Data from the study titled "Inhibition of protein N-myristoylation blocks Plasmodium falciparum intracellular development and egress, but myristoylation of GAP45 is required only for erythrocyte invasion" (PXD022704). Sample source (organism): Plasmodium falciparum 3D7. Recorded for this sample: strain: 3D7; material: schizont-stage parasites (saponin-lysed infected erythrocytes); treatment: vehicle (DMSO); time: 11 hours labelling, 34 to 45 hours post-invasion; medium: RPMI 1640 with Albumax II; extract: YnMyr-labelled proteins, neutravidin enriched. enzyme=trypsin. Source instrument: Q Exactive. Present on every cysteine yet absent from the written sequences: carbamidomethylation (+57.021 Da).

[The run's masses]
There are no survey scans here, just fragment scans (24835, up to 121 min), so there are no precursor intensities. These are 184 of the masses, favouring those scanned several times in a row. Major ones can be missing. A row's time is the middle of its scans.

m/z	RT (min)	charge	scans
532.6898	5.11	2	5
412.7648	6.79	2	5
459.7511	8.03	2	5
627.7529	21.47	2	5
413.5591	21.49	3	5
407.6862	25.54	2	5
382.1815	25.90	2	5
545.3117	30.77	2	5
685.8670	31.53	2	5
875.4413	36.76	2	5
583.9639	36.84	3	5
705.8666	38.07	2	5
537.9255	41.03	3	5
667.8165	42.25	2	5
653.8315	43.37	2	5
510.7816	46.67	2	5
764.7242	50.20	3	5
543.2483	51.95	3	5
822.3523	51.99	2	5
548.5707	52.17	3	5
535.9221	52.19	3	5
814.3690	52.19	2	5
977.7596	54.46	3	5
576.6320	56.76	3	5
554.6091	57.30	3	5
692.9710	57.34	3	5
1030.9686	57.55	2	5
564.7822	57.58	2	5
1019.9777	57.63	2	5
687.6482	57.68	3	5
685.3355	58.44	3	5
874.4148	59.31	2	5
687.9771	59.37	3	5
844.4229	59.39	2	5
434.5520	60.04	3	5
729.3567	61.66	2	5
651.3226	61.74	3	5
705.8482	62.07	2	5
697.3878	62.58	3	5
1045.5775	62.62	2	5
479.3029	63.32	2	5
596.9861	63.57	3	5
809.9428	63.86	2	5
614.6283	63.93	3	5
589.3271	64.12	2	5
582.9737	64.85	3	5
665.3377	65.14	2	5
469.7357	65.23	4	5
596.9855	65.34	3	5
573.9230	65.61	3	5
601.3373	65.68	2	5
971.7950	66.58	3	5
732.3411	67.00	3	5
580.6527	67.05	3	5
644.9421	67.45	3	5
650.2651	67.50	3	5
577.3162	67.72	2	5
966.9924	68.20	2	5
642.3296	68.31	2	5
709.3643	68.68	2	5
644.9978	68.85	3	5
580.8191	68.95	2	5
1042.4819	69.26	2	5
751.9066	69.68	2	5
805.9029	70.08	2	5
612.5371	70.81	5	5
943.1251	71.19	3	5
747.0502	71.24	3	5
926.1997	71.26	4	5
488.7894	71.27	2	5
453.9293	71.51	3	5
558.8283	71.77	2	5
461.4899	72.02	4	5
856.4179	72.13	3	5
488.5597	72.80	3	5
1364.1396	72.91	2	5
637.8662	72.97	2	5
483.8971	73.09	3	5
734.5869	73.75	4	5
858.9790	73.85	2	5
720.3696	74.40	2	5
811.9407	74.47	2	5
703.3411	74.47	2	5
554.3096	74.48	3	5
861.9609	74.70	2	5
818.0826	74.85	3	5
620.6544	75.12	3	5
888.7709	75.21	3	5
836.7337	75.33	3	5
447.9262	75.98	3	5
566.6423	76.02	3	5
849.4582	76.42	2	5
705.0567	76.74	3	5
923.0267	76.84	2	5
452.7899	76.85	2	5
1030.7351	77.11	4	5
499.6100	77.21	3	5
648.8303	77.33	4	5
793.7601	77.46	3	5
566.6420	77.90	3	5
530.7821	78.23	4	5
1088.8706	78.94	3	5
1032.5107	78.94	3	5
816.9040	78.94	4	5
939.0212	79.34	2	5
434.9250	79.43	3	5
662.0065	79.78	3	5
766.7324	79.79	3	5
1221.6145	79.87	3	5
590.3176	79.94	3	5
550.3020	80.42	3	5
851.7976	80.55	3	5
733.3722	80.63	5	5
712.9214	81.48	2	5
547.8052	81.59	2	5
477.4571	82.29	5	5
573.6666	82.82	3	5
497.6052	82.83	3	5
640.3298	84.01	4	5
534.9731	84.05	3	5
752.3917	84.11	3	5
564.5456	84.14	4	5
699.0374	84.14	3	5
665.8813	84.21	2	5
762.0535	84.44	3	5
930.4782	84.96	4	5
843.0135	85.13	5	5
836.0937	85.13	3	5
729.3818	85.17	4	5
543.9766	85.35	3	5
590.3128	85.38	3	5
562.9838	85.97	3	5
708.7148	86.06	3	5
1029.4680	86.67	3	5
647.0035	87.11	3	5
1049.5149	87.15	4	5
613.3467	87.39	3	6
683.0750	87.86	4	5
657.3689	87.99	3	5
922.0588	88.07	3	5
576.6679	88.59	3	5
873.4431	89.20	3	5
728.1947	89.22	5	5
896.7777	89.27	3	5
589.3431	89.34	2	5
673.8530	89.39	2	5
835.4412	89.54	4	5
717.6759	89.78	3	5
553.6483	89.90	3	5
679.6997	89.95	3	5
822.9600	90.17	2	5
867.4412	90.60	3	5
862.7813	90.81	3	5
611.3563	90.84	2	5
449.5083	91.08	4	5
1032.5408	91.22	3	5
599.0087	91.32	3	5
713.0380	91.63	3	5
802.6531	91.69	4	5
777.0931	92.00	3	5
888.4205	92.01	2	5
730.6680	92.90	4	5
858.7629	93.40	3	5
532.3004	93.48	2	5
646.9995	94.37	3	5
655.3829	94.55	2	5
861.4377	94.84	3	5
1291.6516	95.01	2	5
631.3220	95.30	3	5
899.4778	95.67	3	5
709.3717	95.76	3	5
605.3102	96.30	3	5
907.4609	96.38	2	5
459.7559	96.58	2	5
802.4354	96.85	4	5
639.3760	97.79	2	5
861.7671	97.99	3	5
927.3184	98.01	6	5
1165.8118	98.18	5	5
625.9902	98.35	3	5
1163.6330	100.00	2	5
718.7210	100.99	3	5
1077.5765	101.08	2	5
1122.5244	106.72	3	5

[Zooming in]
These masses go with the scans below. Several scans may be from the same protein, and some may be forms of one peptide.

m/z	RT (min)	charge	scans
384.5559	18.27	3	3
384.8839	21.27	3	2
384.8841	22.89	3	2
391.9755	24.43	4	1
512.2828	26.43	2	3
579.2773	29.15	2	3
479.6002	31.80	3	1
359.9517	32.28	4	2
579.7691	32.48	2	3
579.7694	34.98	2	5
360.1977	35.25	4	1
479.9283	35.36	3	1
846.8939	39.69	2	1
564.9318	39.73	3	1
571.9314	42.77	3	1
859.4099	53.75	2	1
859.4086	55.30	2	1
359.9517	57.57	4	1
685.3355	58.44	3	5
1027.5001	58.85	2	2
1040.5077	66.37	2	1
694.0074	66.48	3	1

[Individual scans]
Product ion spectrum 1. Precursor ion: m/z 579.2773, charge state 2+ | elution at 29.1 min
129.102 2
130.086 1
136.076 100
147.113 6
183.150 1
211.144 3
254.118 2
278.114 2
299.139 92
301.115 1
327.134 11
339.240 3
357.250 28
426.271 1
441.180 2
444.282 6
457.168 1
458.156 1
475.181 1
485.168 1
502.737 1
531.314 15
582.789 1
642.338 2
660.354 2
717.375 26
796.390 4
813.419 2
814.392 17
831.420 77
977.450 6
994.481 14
Fragment annotation: 147.113 is y1; 357.250 is y3; 444.282 is y4; 531.314 is y5; 660.354 is y6; 717.375 is y7; 831.420 is y8; 994.481 is y9; 327.134 is b2; 441.180 is b3; 129.102 is y1-H2O; 130.086 is y1-NH3; 339.240 is y3-H2O; 426.271 is y4-H2O; 814.392 is y8-NH3; 977.450 is y9-NH3; 299.139 is a2; 183.150 is internal PL-CO; 211.144 is internal PL; 278.114 is internal YN; 301.115 is internal NGE; 136.076 is immonium Y
Match: YYNGESSPLK
Confidence: 99%
Could also be: -
Protein: Merozoite surface protein 1 (MSP1, Q8I0U8)

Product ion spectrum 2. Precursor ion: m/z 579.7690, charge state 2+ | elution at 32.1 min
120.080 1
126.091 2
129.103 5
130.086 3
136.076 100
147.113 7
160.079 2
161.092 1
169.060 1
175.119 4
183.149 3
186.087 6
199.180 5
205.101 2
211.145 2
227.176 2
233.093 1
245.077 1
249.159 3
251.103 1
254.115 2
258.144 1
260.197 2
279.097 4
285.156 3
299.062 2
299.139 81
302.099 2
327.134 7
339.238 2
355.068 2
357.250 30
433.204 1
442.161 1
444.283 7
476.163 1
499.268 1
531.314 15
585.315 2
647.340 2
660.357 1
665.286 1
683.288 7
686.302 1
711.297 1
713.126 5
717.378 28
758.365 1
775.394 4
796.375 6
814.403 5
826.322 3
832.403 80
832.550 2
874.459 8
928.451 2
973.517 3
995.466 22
Relative to scan 1, this peptide measures about 0.98 Da heavier. Recurring here: that scan's b2, y1, y3, y4, y5, y6 and y7. Moved by the same mass: that scan's b3 to 442.161, y8 to 832.403, y9 to 995.466.
Fragment annotation: 147.113 is y1; 260.197 is y2; 357.250 is y3; 444.283 is y4; 531.314 is y5; 660.357 is y6; 717.378 is y7; 832.403 is y8; 995.466 is y9; 327.134 is b2; 442.161 is b3; 129.103 is y1-H2O; 130.086 is y1-NH3; 339.238 is y3-H2O; 299.139 is a2; 183.149 is internal PL-CO; 211.145 is internal PL; 251.103 is internal YN[+0.9840]-CO; 279.097 is internal YN[+0.9840]; 302.099 is internal N[+0.9840]GE; 136.076 is immonium Y
Match: YYN[+0.9840]GESSPLK
Confidence: 99%
Could also be: -
Protein: Merozoite surface protein 1 (MSP1, Q8I0U8)

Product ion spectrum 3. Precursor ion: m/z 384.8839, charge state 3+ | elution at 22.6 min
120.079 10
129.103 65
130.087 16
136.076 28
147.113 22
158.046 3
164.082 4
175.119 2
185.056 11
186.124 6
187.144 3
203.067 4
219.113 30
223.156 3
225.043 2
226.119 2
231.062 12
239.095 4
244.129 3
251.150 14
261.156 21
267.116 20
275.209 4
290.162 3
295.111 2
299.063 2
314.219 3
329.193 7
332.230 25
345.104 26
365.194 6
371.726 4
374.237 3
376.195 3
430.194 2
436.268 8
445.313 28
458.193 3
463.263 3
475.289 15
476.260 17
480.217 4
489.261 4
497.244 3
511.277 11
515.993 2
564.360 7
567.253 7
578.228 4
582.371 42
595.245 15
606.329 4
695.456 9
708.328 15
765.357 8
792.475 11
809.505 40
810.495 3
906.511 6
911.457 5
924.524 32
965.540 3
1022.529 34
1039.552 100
Fragment annotation: 147.113 is y1; 275.209 is y2; 332.230 is y3; 445.313 is y4; 582.371 is y5; 695.456 is y6; 809.505 is y7; 924.524 is y8; 1039.552 is y9; 458.193 is b4; 708.328 is b6; 129.103 is y1-H2O; 130.087 is y1-NH3; 314.219 is y3-H2O; 792.475 is y7-NH3; 906.511 is y8-H2O; 1022.529 is y9-NH3; 511.277 is y9-H2O 2+; 430.194 is a4; 186.124 is internal GK; 203.067 is internal N[+0.9840]D-CO; 223.156 is internal LH-CO; 231.062 is internal N[+0.9840]D; 251.150 is internal LH; 345.104 is internal N[+0.9840]DN; 365.194 is internal NLH; 436.268 is internal HLGK; 480.217 is internal DNLH
Match: LN[+0.9840]DNLHLGKK
Confidence: 90%
Could also be: LNDN[+0.9840]LHLGKK (prob. 5%)
Protein: Merozoite surface protein 1 (MSP1, Q8I0U8)

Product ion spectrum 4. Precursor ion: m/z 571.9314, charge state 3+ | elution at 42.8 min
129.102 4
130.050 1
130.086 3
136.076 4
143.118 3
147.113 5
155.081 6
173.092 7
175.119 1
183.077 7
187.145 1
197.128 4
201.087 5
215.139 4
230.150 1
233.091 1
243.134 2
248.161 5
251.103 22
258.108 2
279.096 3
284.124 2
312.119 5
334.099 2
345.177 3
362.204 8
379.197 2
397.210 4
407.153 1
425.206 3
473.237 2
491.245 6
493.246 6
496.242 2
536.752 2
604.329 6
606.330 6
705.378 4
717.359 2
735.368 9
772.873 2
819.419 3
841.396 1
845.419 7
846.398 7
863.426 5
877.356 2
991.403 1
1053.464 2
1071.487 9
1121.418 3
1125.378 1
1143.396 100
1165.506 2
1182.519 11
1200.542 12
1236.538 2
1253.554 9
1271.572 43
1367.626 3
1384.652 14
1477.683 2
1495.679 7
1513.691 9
Fragment annotation: 147.113 is y1; 248.161 is y2; 362.204 is y3; 491.245 is y4; 604.329 is y5; 705.378 is y6; 819.419 is y7; 1071.487 is y9; 1200.542 is y10; 1271.572 is y11; 1384.652 is y12; 1513.691 is y13; 201.087 is b2; 129.102 is y1-H2O; 130.086 is y1-NH3; 230.150 is y2-H2O; 345.177 is y3-NH3; 473.237 is y4-H2O; 1182.519 is y10-H2O; 1253.554 is y11-H2O; 1367.626 is y12-NH3; 1495.679 is y13-H2O; 183.077 is b2-H2O; 312.119 is b3-H2O; 425.206 is b4-H2O; 496.242 is b5-H2O; 877.356 is b8-H2O; 991.403 is b9-H2O; 173.092 is a2; 187.145 is internal TL-CO; 197.128 is internal TL-H2O; 215.139 is internal TL; 243.134 is internal EI
Match: EAEIAETENTLENTK, carrying a sodium ion in place of a proton (+21.982 Da) at an undetermined site
Confidence: 90%
Could also be: -
Protein: Merozoite surface protein 1 (MSP1, Q8I0U8)

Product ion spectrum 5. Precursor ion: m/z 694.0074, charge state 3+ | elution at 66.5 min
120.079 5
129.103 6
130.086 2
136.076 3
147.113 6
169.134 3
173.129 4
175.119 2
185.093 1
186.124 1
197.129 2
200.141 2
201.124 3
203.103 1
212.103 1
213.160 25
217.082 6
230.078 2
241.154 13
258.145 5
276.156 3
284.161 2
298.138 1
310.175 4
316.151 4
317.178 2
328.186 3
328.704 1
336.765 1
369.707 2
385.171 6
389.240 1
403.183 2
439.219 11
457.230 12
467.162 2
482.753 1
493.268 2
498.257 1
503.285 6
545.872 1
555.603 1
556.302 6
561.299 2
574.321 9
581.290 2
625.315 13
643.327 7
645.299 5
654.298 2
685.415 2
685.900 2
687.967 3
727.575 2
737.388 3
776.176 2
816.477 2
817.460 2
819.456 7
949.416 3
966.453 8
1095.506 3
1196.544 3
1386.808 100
Fragment annotation: 147.113 is y1; 276.156 is y2; 389.240 is y3; 503.285 is y4; 574.321 is y5; 737.388 is y6; 966.453 is y8; 1095.506 is y9; 1196.544 is y10; 241.154 is b2; 328.186 is b3; 457.230 is b4; 556.302 is b5; 643.327 is b6; 129.103 is y1-H2O; 130.086 is y1-NH3; 258.145 is y2-H2O; 949.416 is y8-NH3; 654.298 is y11-NH3 2+; 310.175 is b3-H2O; 439.219 is b4-H2O; 625.315 is b6-H2O; 213.160 is a2; 173.129 is internal LS-CO; 201.124 is internal LS; 217.082 is internal SE; 230.078 is internal DN; 298.138 is internal SEV-H2O; 316.151 is internal SEV; 403.183 is internal SEVS; 136.076 is immonium Y
Match: [+26.0157]-TLSEVSIQTEDNYANLEK
Confidence: 85%
Could also be: another sequence or form (prob. 15%)
Protein: Merozoite surface protein 1 (MSP1, Q8I0U8)

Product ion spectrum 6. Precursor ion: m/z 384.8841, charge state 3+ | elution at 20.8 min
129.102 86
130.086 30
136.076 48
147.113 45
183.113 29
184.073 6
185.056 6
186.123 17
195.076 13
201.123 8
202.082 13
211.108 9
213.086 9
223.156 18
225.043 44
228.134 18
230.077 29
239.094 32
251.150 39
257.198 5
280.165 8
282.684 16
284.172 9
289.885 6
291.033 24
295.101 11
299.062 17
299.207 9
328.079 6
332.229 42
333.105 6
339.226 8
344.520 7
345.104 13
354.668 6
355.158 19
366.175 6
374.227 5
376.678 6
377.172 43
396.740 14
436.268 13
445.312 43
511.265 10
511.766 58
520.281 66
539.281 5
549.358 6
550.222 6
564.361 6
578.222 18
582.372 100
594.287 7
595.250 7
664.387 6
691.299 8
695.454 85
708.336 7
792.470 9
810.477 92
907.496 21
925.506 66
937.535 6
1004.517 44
Same precursor as scan 3, but 2 min earlier. A modification may sit on another residue here, which would move the fragments between the two sites. Shared peaks include that scan's b6, y1, y3, y4, y5 and y6.
Fragment annotation: 147.113 is y1; 332.229 is y3; 445.312 is y4; 582.372 is y5; 695.454 is y6; 810.477 is y7; 925.506 is y8; 520.281 is y9 2+; 228.134 is b2; 708.336 is b6; 354.668 is b6 2+; 129.102 is y1-H2O; 130.086 is y1-NH3; 257.198 is y2-H2O; 907.496 is y8-H2O; 511.766 is y9-NH3 2+; 211.108 is b2-NH3; 691.299 is b6-NH3; 186.123 is internal GK; 202.082 is internal ND-CO; 223.156 is internal LH-CO; 230.077 is internal ND; 251.150 is internal LH; 299.207 is internal LGK; 345.104 is internal NDN[+0.9840]; 366.175 is internal N[+0.9840]LH; 436.268 is internal HLGK
Match: LNDN[+0.9840]LHLGKK
Confidence: 99%
Could also be: -
Protein: Merozoite surface protein 1 (MSP1, Q8I0U8)

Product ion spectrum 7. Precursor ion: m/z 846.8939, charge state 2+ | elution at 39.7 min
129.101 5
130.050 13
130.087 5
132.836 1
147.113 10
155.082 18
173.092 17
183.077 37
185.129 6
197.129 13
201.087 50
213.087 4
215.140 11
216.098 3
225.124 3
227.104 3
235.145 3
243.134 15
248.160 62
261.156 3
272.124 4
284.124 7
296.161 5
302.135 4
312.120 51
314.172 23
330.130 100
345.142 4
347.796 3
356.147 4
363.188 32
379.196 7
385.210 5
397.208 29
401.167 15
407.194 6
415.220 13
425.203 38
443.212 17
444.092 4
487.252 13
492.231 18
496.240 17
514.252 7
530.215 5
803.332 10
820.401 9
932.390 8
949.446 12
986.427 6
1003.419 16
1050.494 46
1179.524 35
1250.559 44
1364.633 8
Compared with scan 4, this peptide measures about 21.00 Da lighter. Recurring here: that scan's b2, y1 and y2. Moved by the same mass: that scan's y9 to 1050.494, y10 to 1179.524, y11 to 1250.559.
Fragment annotation: 147.113 is y1; 248.160 is y2; 363.188 is y3; 492.231 is y4; 820.401 is y7; 949.446 is y8; 1050.494 is y9; 1179.524 is y10; 1250.559 is y11; 201.087 is b2; 330.130 is b3; 443.212 is b4; 514.252 is b5; 129.101 is y1-H2O; 130.087 is y1-NH3; 183.077 is b2-H2O; 312.120 is b3-H2O; 425.203 is b4-H2O; 496.240 is b5-H2O; 173.092 is a2; 302.135 is a3; 415.220 is a4; 185.129 is internal IA; 197.129 is internal TL-H2O; 215.140 is internal TL; 216.098 is internal NT; 225.124 is internal EI-H2O; 243.134 is internal EI; 296.161 is internal AEI-H2O; 314.172 is internal AEI; 345.142 is internal TEN; 385.210 is internal AEIA
Match: EAEIAETENTLEN[+0.9840]TK
Confidence: 99%
Could also be: -
Protein: Merozoite surface protein 1 (MSP1, Q8I0U8)

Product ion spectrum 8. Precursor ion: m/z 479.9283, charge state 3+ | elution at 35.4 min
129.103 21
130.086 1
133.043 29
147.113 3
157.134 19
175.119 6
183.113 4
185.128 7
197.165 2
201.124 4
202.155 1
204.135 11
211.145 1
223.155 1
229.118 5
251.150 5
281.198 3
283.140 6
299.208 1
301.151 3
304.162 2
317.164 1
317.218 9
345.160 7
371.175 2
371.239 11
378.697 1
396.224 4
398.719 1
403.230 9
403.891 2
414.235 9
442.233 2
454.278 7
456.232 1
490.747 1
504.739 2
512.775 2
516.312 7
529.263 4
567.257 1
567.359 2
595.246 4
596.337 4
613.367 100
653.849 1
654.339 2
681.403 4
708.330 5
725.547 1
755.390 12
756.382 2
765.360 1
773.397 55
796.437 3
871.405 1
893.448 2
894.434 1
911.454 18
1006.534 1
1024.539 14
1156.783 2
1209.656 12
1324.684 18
Fragment annotation: 147.113 is y1; 204.135 is y2; 317.218 is y3; 454.278 is y4; 567.359 is y5; 681.403 is y6; 796.437 is y7; 398.719 is y7 2+; 911.454 is y8; 456.232 is y8 2+; 1024.539 is y9; 512.775 is y9 2+; 1209.656 is y11; 403.891 is y11 3+; 1324.684 is y12; 442.233 is y12 3+; 229.118 is b2; 414.235 is b4; 871.405 is b8; 129.103 is y1-H2O; 130.086 is y1-NH3; 299.208 is y3-H2O; 893.448 is y8-H2O; 894.434 is y8-NH3; 1006.534 is y9-H2O; 654.339 is y12-NH3 2+; 396.224 is b4-H2O; 201.124 is a2; 301.151 is internal DGK
Match: IDGKLN[+0.9840]DNLHLGK
Confidence: 98%
Could also be: -
Protein: Merozoite surface protein 1 (MSP1, Q8I0U8)

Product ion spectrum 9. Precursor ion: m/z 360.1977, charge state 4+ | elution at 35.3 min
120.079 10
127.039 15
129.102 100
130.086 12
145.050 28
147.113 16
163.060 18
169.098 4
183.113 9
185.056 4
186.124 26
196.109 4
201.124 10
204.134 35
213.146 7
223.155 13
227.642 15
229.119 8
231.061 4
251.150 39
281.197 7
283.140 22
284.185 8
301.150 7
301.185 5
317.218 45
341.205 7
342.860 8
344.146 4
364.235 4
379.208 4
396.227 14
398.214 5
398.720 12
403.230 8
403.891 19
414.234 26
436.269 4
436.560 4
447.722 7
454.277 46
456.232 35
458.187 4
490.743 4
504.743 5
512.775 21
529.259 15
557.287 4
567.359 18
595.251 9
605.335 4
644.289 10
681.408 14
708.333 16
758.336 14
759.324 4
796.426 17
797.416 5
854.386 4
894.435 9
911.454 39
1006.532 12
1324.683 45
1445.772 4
The same neutral mass as scan 8, in a different charge state and at about the same time. Shared peaks include that scan's y6, y7, y7 2+, y8, y8 2+, y9 2+, y11 3+ and y12.
Fragment annotation: 147.113 is y1; 204.134 is y2; 317.218 is y3; 454.277 is y4; 227.642 is y4 2+; 567.359 is y5; 284.185 is y5 2+; 681.408 is y6; 341.205 is y6 2+; 796.426 is y7; 398.720 is y7 2+; 911.454 is y8; 456.232 is y8 2+; 512.775 is y9 2+; 605.335 is y11 2+; 403.891 is y11 3+; 1324.683 is y12; 229.119 is b2; 414.234 is b4; 129.102 is y1-H2O; 130.086 is y1-NH3; 186.124 is y2-H2O; 436.269 is y4-H2O; 894.435 is y8-NH3; 447.722 is y8-NH3 2+; 1006.532 is y9-H2O; 396.227 is b4-H2O; 854.386 is b8-NH3; 201.124 is a2; 223.155 is internal LH-CO; 231.061 is internal N[+0.9840]D; 251.150 is internal LH; 301.150 is internal DGK; 344.146 is internal LN[+0.9840]D; 364.235 is internal LHL; 458.187 is internal LN[+0.9840]DN
Match: IDGKLN[+0.9840]DNLHLGK
Confidence: 99%
Could also be: -
Protein: Merozoite surface protein 1 (MSP1, Q8I0U8)

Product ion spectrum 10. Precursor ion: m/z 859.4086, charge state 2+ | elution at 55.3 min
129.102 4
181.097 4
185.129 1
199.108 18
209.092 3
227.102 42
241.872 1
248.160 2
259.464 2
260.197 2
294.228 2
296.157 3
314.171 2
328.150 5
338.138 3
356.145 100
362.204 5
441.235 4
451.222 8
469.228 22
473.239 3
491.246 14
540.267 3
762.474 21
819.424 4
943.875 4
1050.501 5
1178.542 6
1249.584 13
Compared with scan 4, this peptide measures about 4.03 Da heavier. Shared peaks include scan 4's y2, y3, y4 and y7.
Fragment annotation: 248.160 is y2; 362.204 is y3; 491.246 is y4; 819.424 is y7; 1178.542 is y10; 1249.584 is y11; 227.102 is b2; 356.145 is b3; 469.228 is b4; 540.267 is b5; 129.102 is y1-H2O; 473.239 is y4-H2O; 209.092 is b2-H2O; 338.138 is b3-H2O; 451.222 is b4-H2O; 199.108 is a2; 328.150 is a3; 441.235 is a4; 185.129 is internal IA; 314.171 is internal AEI
Match: [+26.0157]-EAEIAETENTLENTK
Confidence: 90%
Could also be: -
Protein: Merozoite surface protein 1 (MSP1, Q8I0U8)

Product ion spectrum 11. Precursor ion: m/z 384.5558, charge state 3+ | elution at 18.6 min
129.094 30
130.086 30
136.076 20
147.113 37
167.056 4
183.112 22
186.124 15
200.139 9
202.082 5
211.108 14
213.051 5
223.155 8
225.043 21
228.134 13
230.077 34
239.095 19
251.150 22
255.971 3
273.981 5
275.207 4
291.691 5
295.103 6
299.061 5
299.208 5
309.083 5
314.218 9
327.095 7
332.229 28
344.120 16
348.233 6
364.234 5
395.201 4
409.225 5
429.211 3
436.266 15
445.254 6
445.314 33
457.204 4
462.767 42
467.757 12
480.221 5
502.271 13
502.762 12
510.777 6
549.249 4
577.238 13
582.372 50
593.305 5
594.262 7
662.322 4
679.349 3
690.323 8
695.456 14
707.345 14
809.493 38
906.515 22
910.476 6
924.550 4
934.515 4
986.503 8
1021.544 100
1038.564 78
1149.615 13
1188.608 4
Relative to scan 3, the neutral mass is about 0.98 Da lighter. The peaks in common include scan 3's y1, y2, y3, y4, y5, y6 and y7. Moved by the same mass: scan 3's b4 to 457.204, b6 to 707.345, y9 to 1038.564.
Fragment annotation: 147.113 is y1; 275.207 is y2; 332.229 is y3; 445.314 is y4; 582.372 is y5; 291.691 is y5 2+; 695.456 is y6; 348.233 is y6 2+; 809.493 is y7; 462.767 is y8 2+; 1038.564 is y9; 228.134 is b2; 457.204 is b4; 707.345 is b6; 130.086 is y1-NH3; 314.218 is y3-H2O; 906.515 is y8-H2O; 1021.544 is y9-NH3; 510.777 is y9-H2O 2+; 211.108 is b2-NH3; 690.323 is b6-NH3; 200.139 is a2; 429.211 is a4; 679.349 is a6; 186.124 is internal GK; 202.082 is internal ND-CO; 223.155 is internal LH-CO; 230.077 is internal ND; 251.150 is internal LH; 299.208 is internal LGK; 344.120 is internal NDN; 364.234 is internal LHL; 436.266 is internal HLGK; 480.221 is internal DNLH
Match: LNDNLHLGKK
Confidence: 99%
Could also be: -
Protein: Merozoite surface protein 1 (MSP1, Q8I0U8)

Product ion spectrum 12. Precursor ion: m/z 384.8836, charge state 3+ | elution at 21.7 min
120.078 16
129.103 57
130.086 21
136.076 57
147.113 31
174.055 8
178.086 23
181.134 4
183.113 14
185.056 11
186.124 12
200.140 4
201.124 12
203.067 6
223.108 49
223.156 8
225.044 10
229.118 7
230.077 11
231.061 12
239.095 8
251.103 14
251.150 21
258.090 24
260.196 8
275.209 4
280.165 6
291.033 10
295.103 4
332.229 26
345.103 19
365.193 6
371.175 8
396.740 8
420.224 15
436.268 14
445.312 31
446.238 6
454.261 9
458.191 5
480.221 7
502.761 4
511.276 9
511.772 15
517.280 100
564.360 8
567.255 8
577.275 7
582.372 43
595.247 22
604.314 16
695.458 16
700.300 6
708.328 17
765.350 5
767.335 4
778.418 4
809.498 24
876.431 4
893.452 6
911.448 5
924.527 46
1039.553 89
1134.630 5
Same precursor as scan 3. Shared peaks include scan 3's y2, y3, y4, y5, y6, y7, y8 and y9.
Fragment annotation: 147.113 is y1; 275.209 is y2; 332.229 is y3; 445.312 is y4; 582.372 is y5; 695.458 is y6; 809.498 is y7; 924.527 is y8; 1039.553 is y9; 229.118 is b2; 458.191 is b4; 708.328 is b6; 129.103 is y1-H2O; 130.086 is y1-NH3; 396.740 is y7-NH3 2+; 511.276 is y9-H2O 2+; 511.772 is y9-NH3 2+; 201.124 is a2; 345.103 is internal N[+0.9840]DN; 365.193 is internal NLH; 436.268 is internal HLGK; 480.221 is internal DNLH
Match: LN[+0.9840]DNLHLGKK
Confidence: 98%
Could also be: -
Protein: Merozoite surface protein 1 (MSP1, Q8I0U8)

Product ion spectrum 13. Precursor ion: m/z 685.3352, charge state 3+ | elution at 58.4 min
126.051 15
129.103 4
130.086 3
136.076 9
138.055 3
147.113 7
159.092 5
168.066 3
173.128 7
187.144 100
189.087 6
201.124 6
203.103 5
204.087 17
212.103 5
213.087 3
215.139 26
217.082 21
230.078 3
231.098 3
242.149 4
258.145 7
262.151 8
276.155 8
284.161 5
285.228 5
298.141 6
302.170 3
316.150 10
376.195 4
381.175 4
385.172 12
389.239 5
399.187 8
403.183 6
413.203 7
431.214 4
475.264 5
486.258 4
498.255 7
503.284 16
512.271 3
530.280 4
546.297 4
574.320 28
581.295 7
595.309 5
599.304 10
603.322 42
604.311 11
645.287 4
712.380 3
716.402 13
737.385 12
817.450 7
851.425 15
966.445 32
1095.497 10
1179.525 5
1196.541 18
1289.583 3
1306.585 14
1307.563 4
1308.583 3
Compared with scan 5, the neutral mass is about 26.02 Da lighter. Recurring here: that scan's y2, y3, y4, y5, y6, y8, y9 and y10. Shifted by that mass: that scan's b2 to 215.139, b3 to 302.170, b4 to 431.214, b5 to 530.280.
Fragment annotation: 147.113 is y1; 276.155 is y2; 389.239 is y3; 503.284 is y4; 574.320 is y5; 737.385 is y6; 851.425 is y7; 966.445 is y8; 1095.497 is y9; 1196.541 is y10; 215.139 is b2; 302.170 is b3; 431.214 is b4; 530.280 is b5; 129.103 is y1-H2O; 130.086 is y1-NH3; 258.145 is y2-H2O; 486.258 is y4-NH3; 1179.525 is y10-NH3; 1306.585 is y11-H2O; 1307.563 is y11-NH3; 284.161 is b3-H2O; 413.203 is b4-H2O; 512.271 is b5-H2O; 599.304 is b6-H2O; 712.380 is b7-H2O; 187.144 is a2; 173.128 is internal LS-CO; 189.087 is internal SE-CO; 201.124 is internal LS; 203.103 is internal TE-CO; 213.087 is internal TE-H2O; 217.082 is internal SE; 230.078 is internal DN; 231.098 is internal TE; 242.149 is internal IQ; 298.141 is internal SEV-H2O; 316.150 is internal SEV; 403.183 is internal SEVS; 136.076 is immonium Y
Match: TLSEVSIQTEDNYANLEK
Confidence: 99%
Could also be: -
Protein: Merozoite surface protein 1 (MSP1, Q8I0U8)

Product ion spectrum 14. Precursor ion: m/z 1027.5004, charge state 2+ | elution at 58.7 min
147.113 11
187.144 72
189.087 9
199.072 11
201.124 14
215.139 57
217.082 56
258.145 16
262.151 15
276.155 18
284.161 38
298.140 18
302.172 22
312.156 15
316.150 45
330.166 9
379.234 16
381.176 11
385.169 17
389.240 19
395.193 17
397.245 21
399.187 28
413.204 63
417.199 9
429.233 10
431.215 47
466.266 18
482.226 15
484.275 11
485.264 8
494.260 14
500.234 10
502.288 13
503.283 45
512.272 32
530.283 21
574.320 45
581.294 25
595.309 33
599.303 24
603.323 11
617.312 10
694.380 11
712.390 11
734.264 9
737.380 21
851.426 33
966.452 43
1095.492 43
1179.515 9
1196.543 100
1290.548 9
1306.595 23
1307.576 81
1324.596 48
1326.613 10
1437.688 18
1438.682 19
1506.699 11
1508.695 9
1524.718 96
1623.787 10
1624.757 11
The same neutral mass as scan 13, in a different charge state and at about the same time. The peaks in common include scan 13's y3, y4, y5, y6, y7, y8, y9 and y10.
Fragment annotation: 147.113 is y1; 276.155 is y2; 389.240 is y3; 503.283 is y4; 574.320 is y5; 737.380 is y6; 851.426 is y7; 966.452 is y8; 1095.492 is y9; 1196.543 is y10; 1324.596 is y11; 1437.688 is y12; 1524.718 is y13; 1623.787 is y14; 215.139 is b2; 302.172 is b3; 431.215 is b4; 530.283 is b5; 617.312 is b6; 258.145 is y2-H2O; 1179.515 is y10-NH3; 1306.595 is y11-H2O; 1307.576 is y11-NH3; 1506.699 is y13-H2O; 284.161 is b3-H2O; 413.204 is b4-H2O; 512.272 is b5-H2O; 599.303 is b6-H2O; 712.390 is b7-H2O; 187.144 is a2; 502.288 is a5; 189.087 is internal SE-CO; 199.072 is internal SE-H2O; 201.124 is internal LS; 217.082 is internal SE; 298.140 is internal SEV-H2O; 312.156 is internal LSE-H2O; 316.150 is internal SEV; 330.166 is internal LSE; 429.233 is internal LSEV; 1438.682 is y12 13C
Match: TLSEVSIQTEDNYANLEK
Confidence: 99%
Could also be: -
Protein: Merozoite surface protein 1 (MSP1, Q8I0U8)

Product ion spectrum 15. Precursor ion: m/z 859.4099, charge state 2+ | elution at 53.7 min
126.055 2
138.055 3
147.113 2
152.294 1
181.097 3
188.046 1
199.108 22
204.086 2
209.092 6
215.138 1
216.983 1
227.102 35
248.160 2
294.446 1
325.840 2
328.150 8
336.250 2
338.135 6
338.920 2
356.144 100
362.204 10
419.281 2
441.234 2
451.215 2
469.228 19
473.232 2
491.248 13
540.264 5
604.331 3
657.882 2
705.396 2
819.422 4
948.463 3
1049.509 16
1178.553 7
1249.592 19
Same precursor as scan 10, but 2 min earlier. Shared peaks include that scan's b4, b5, y2, y3, y4, y7, y10 and y11.
Fragment annotation: 147.113 is y1; 248.160 is y2; 362.204 is y3; 491.248 is y4; 604.331 is y5; 819.422 is y7; 948.463 is y8; 1049.509 is y9; 1178.553 is y10; 1249.592 is y11; 227.102 is b2; 356.144 is b3; 469.228 is b4; 540.264 is b5; 473.232 is y4-H2O; 209.092 is b2-H2O; 338.135 is b3-H2O; 451.215 is b4-H2O; 199.108 is a2; 328.150 is a3; 441.234 is a4; 215.138 is internal TL
Match: [+26.0157]-EAEIAETENTLENTK
Confidence: 85%
Could also be: another sequence or form (prob. 15%)
Protein: Merozoite surface protein 1 (MSP1, Q8I0U8)

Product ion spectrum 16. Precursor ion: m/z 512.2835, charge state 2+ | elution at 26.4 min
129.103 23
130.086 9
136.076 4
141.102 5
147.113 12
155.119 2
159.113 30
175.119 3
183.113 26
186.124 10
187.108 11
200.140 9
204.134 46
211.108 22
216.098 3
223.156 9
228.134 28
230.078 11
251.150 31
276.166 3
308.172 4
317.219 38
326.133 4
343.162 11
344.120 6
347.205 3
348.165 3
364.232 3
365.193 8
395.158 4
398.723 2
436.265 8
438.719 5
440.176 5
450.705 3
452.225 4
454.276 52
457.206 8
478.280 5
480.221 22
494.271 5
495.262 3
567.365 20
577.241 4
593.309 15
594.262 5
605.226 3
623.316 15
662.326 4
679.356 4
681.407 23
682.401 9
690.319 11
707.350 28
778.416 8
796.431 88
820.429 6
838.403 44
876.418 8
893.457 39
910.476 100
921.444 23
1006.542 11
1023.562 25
Against scan 11, the neutral mass is about 128.09 Da lighter. Shared peaks include that scan's b2, b4, b6 and y1. Moved by the same mass: scan 11's y3 to 204.134 (y2 here), y4 to 317.219 (y3 here), y5 to 454.276 (y4 here), y6 to 567.365 (y5 here), y7 to 681.407 (y6 here).
Fragment annotation: 147.113 is y1; 204.134 is y2; 317.219 is y3; 454.276 is y4; 567.365 is y5; 681.407 is y6; 796.431 is y7; 398.723 is y7 2+; 910.476 is y8; 228.134 is b2; 343.162 is b3; 457.206 is b4; 707.350 is b6; 820.429 is b7; 129.103 is y1-H2O; 130.086 is y1-NH3; 186.124 is y2-H2O; 187.108 is y2-NH3; 436.265 is y4-H2O; 778.416 is y7-H2O; 893.457 is y8-NH3; 211.108 is b2-NH3; 326.133 is b3-NH3; 440.176 is b4-NH3; 690.319 is b6-NH3; 200.140 is a2; 679.356 is a6; 1023.562 is parent; 223.156 is internal LH-CO; 230.078 is internal ND; 251.150 is internal LH; 308.172 is internal HLG; 344.120 is internal NDN; 364.232 is internal LHL; 365.193 is internal NLH; 478.280 is internal NLHL; 480.221 is internal DNLH
Match: LNDNLHLGK
Confidence: 99%
Could also be: -
Protein: Merozoite surface protein 1 (MSP1, Q8I0U8)
Probably mixed in: SVSQEFATR/2 at m/z 512.76, with 175.119 is y1; 276.166 is y2; 347.205 is y3; 494.271 is y4; 623.316 is y5; 838.403 is y7

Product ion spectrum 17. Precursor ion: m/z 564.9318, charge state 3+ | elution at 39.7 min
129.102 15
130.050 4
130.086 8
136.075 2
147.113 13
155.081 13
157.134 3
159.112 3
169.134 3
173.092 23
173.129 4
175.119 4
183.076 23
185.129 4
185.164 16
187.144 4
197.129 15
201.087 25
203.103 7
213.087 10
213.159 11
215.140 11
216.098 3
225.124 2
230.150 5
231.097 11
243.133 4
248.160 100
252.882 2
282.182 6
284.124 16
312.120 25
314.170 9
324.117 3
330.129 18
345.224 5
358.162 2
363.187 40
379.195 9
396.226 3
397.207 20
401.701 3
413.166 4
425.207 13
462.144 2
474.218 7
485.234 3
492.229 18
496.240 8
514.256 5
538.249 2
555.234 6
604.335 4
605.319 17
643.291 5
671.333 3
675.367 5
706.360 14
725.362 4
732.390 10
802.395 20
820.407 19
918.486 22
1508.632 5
Same neutral mass as scan 7, at another charge and at about the same time. Shared peaks include that scan's b2, b3, b5, y1, y2, y3, y4 and y7.
Fragment annotation: 147.113 is y1; 248.160 is y2; 363.187 is y3; 492.229 is y4; 605.319 is y5; 706.360 is y6; 820.407 is y7; 201.087 is b2; 330.129 is b3; 514.256 is b5; 643.291 is b6; 129.102 is y1-H2O; 130.086 is y1-NH3; 230.150 is y2-H2O; 474.218 is y4-H2O; 802.395 is y7-H2O; 401.701 is y7-H2O 2+; 183.076 is b2-H2O; 312.120 is b3-H2O; 425.207 is b4-H2O; 496.240 is b5-H2O; 173.092 is a2; 157.134 is internal IA-CO; 185.129 is internal IA; 187.144 is internal TL-CO; 197.129 is internal TL-H2O; 203.103 is internal ET-CO; 213.087 is internal ET-H2O; 215.140 is internal TL; 216.098 is internal NT; 225.124 is internal EI-H2O; 231.097 is internal ET; 243.133 is internal EI; 314.170 is internal AEI; 358.162 is internal LEN[+0.9840]
Match: EAEIAETENTLEN[+0.9840]TK
Confidence: 99%
Could also be: -
Protein: Merozoite surface protein 1 (MSP1, Q8I0U8)

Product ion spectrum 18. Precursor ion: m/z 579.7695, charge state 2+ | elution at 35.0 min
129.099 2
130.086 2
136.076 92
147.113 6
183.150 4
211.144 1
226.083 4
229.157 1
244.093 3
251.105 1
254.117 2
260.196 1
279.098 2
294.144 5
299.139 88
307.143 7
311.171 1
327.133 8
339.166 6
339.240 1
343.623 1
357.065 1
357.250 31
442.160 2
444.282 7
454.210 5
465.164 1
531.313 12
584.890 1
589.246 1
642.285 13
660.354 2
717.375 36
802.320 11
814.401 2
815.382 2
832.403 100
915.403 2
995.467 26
Same precursor as scan 2, but 3 min later. Recurring here: scan 2's y2, y3, y4, y5, y6, y7, y8 and y9.
Fragment annotation: 147.113 is y1; 260.196 is y2; 357.250 is y3; 444.282 is y4; 531.313 is y5; 660.354 is y6; 717.375 is y7; 832.403 is y8; 995.467 is y9; 327.133 is b2; 442.160 is b3; 130.086 is y1-NH3; 339.240 is y3-H2O; 815.382 is y8-NH3; 299.139 is a2; 183.150 is internal PL-CO; 211.144 is internal PL; 279.098 is internal YN[+0.9840]; 465.164 is internal YN[+0.9840]GE; 136.076 is immonium Y
Match: YYN[+0.9840]GESSPLK
Confidence: 99%
Could also be: -
Protein: Merozoite surface protein 1 (MSP1, Q8I0U8)

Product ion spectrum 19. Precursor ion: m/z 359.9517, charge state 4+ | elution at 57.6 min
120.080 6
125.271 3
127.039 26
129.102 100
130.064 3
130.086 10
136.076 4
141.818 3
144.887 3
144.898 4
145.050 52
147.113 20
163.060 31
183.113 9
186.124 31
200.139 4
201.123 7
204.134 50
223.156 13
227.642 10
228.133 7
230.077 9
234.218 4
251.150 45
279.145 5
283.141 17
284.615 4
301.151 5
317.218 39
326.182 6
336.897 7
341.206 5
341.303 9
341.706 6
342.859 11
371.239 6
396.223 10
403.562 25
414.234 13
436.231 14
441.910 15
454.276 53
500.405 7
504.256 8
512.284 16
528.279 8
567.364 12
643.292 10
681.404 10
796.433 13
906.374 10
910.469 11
Compared with scan 9, the neutral mass is about 0.98 Da lighter. Recurring here: that scan's y2, y3, y4, y4 2+, y5, y6, y6 2+ and y7. Moved by the same mass, divided by the ion's charge: scan 9's y8 to 910.469, y9 2+ to 512.284, y11 3+ to 403.562.
Fragment annotation: 147.113 is y1; 204.134 is y2; 317.218 is y3; 454.276 is y4; 227.642 is y4 2+; 567.364 is y5; 681.404 is y6; 341.206 is y6 2+; 796.433 is y7; 910.469 is y8; 512.284 is y9 2+; 403.562 is y11 3+; 441.910 is y12 3+; 414.234 is b4; 129.102 is y1-H2O; 130.086 is y1-NH3; 186.124 is y2-H2O; 396.223 is b4-H2O; 201.123 is a2; 301.151 is internal DGK
Match: IDGKLNDNLHLGK
Confidence: 99%
Could also be: -
Protein: Merozoite surface protein 1 (MSP1, Q8I0U8)

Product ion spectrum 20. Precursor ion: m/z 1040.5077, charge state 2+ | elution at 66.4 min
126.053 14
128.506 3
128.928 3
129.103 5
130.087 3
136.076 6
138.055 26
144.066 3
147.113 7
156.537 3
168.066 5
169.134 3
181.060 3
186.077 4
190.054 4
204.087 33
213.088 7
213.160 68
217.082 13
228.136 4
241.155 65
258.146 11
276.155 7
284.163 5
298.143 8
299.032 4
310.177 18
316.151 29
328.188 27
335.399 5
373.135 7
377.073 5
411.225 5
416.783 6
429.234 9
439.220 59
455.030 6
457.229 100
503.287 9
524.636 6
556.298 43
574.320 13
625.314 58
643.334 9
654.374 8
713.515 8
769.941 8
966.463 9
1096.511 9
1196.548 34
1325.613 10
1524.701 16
Same neutral mass as scan 5, at another charge and at about the same time. Shared peaks include scan 5's b5, b6, y1, y2, y4, y5, y8 and y10.
Fragment annotation: 147.113 is y1; 276.155 is y2; 503.287 is y4; 574.320 is y5; 966.463 is y8; 1196.548 is y10; 1524.701 is y13; 241.155 is b2; 328.188 is b3; 457.229 is b4; 556.298 is b5; 643.334 is b6; 129.103 is y1-H2O; 130.087 is y1-NH3; 258.146 is y2-H2O; 310.177 is b3-H2O; 439.220 is b4-H2O; 625.314 is b6-H2O; 1325.613 is b12-H2O; 213.160 is a2; 429.234 is a4; 217.082 is internal SE; 228.136 is internal NL; 298.143 is internal SEV-H2O; 316.151 is internal SEV; 136.076 is immonium Y
Match: [+26.0157]-TLSEVSIQTEDNYANLEK
Confidence: 90%
Could also be: -
Protein: Merozoite surface protein 1 (MSP1, Q8I0U8)

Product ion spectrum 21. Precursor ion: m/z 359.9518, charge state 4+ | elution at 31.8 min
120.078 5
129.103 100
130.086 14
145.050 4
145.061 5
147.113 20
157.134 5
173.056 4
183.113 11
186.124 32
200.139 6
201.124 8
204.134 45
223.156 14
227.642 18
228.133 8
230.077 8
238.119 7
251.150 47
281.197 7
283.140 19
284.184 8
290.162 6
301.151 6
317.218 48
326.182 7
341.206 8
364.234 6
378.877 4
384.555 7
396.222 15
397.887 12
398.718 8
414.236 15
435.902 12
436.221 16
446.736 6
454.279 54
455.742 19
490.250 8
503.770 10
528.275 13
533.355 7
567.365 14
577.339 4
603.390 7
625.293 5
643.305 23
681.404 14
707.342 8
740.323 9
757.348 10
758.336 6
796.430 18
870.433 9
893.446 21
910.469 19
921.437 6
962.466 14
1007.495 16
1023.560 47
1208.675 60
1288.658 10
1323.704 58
Same precursor as scan 19, but 26 min earlier. Shared peaks include scan 19's y3, y4, y4 2+, y5, y6, y6 2+, y7 and y8.
Fragment annotation: 147.113 is y1; 204.134 is y2; 317.218 is y3; 454.279 is y4; 227.642 is y4 2+; 567.365 is y5; 284.184 is y5 2+; 681.404 is y6; 341.206 is y6 2+; 796.430 is y7; 398.718 is y7 2+; 910.469 is y8; 455.742 is y8 2+; 1023.560 is y9; 384.555 is y10 3+; 1208.675 is y11; 1323.704 is y12; 414.236 is b4; 870.433 is b8; 129.103 is y1-H2O; 130.086 is y1-NH3; 186.124 is y2-H2O; 893.446 is y8-NH3; 446.736 is y8-H2O 2+; 503.770 is y9-NH3 2+; 396.222 is b4-H2O; 201.124 is a2; 145.061 is internal DG-CO; 173.056 is internal DG; 200.139 is internal LN-CO; 223.156 is internal LH-CO; 228.133 is internal LN; 230.077 is internal ND; 251.150 is internal LH; 301.151 is internal DGK; 364.234 is internal LHL
Match: IDGKLNDNLHLGK
Confidence: 99%
Could also be: -
Protein: Merozoite surface protein 1 (MSP1, Q8I0U8)

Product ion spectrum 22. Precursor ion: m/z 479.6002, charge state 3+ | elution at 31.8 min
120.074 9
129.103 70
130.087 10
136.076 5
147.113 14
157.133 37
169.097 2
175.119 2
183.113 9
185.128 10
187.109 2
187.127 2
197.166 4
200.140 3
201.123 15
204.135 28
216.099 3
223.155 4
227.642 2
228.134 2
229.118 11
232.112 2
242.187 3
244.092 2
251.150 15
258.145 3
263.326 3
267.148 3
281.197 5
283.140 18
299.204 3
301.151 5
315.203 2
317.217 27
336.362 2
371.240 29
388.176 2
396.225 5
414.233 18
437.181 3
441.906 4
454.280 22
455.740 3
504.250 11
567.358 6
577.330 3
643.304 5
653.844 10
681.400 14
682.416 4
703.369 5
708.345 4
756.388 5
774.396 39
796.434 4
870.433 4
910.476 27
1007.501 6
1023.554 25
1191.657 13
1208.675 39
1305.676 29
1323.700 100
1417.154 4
Same neutral mass as scan 21, in a different charge state and at about the same time. The peaks in common include that scan's y5, y6, y7, y8, y8 2+, y9, y11 and y12.
Fragment annotation: 147.113 is y1; 204.135 is y2; 317.217 is y3; 454.280 is y4; 227.642 is y4 2+; 567.358 is y5; 681.400 is y6; 796.434 is y7; 910.476 is y8; 455.740 is y8 2+; 1023.554 is y9; 1208.675 is y11; 1323.700 is y12; 441.906 is y12 3+; 229.118 is b2; 414.233 is b4; 756.388 is b7; 870.433 is b8; 129.103 is y1-H2O; 130.087 is y1-NH3; 187.109 is y2-NH3; 1191.657 is y11-NH3; 653.844 is y12-NH3 2+; 396.225 is b4-H2O; 201.123 is a2; 258.145 is a3; 200.140 is internal LN-CO; 223.155 is internal LH-CO; 228.134 is internal LN; 242.187 is internal KL; 251.150 is internal LH; 301.151 is internal DGK
Match: IDGKLNDNLHLGK
Confidence: 99%
Could also be: -
Protein: Merozoite surface protein 1 (MSP1, Q8I0U8)

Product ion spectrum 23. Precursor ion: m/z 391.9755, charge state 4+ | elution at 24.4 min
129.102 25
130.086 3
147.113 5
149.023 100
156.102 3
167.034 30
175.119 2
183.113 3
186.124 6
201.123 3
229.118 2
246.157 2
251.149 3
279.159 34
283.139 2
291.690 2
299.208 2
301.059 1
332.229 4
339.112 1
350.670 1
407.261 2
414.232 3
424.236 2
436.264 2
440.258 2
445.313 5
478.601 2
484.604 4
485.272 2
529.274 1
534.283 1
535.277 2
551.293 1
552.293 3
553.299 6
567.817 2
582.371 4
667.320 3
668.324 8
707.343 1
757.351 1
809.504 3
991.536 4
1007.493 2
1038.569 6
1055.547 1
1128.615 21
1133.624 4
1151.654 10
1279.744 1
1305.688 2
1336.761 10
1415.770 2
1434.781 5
Against scan 22, the neutral mass is about 128.09 Da heavier. Shared peaks include that scan's b2, b4 and y1. Shifted by that mass, divided by the ion's charge: scan 22's y2 to 332.229 (y3 here), y3 to 445.313 (y4 here), y4 to 582.371 (y5 here), y4 2+ to 291.690 (y5 2+ here), y6 to 809.504 (y7 here).
Fragment annotation: 147.113 is y1; 332.229 is y3; 445.313 is y4; 582.371 is y5; 291.690 is y5 2+; 809.504 is y7; 1038.569 is y9; 1151.654 is y10; 1279.744 is y11; 1336.761 is y12; 484.604 is y13 3+; 229.118 is b2; 414.232 is b4; 129.102 is y1-H2O; 130.086 is y1-NH3; 567.817 is y10-NH3 2+; 1434.781 is y13-NH3; 201.123 is a2; 299.208 is internal GKL; 436.264 is internal HLGK
Match: IDGKLNDNLHLGKK
Confidence: 99%
Could also be: -
Protein: Merozoite surface protein 1 (MSP1, Q8I0U8)

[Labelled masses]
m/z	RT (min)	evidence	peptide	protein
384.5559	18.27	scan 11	LNDNLHLGKK	MSP1
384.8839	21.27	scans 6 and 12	LNDN[+0.9840]LHLGKK	MSP1
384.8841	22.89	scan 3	LN[+0.9840]DNLHLGKK (site uncertain)	MSP1
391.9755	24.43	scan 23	IDGKLNDNLHLGKK	MSP1
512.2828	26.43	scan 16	LNDNLHLGK	MSP1
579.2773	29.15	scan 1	YYNGESSPLK	MSP1
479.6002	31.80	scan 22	IDGKLNDNLHLGK	MSP1
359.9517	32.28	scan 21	IDGKLNDNLHLGK	MSP1
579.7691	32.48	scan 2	YYN[+0.9840]GESSPLK	MSP1
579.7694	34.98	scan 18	YYN[+0.9840]GESSPLK	MSP1
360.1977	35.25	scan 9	IDGKLN[+0.9840]DNLHLGK	MSP1
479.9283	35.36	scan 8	IDGKLN[+0.9840]DNLHLGK	MSP1
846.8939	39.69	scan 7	EAEIAETENTLEN[+0.9840]TK	MSP1
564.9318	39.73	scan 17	EAEIAETENTLEN[+0.9840]TK	MSP1
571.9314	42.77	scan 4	EAEIAETENTLENTK with a sodium ion in place of a proton (+21.982 Da) (unlocalised)	MSP1
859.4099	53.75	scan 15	[+26.0157]-EAEIAETENTLENTK	MSP1
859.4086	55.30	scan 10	[+26.0157]-EAEIAETENTLENTK	MSP1
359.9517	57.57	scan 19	IDGKLNDNLHLGK	MSP1
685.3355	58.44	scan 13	TLSEVSIQTEDNYANLEK	MSP1
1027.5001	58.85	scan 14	TLSEVSIQTEDNYANLEK	MSP1
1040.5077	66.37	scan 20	[+26.0157]-TLSEVSIQTEDNYANLEK	MSP1
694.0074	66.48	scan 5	[+26.0157]-TLSEVSIQTEDNYANLEK	MSP1

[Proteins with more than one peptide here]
- Scans 1, 2, 3, 4, 5, 6, 7, 8, 9, 10, 11, 12, 13, 14, 15, 16, 17, 18, 19, 20, 21, 22 and 23: 7 peptides of Merozoite surface protein 1 (MSP1, Q8I0U8). These scans cover residues 1118-1132, 1144-1171 and 1178-1191 of its 1720 residues.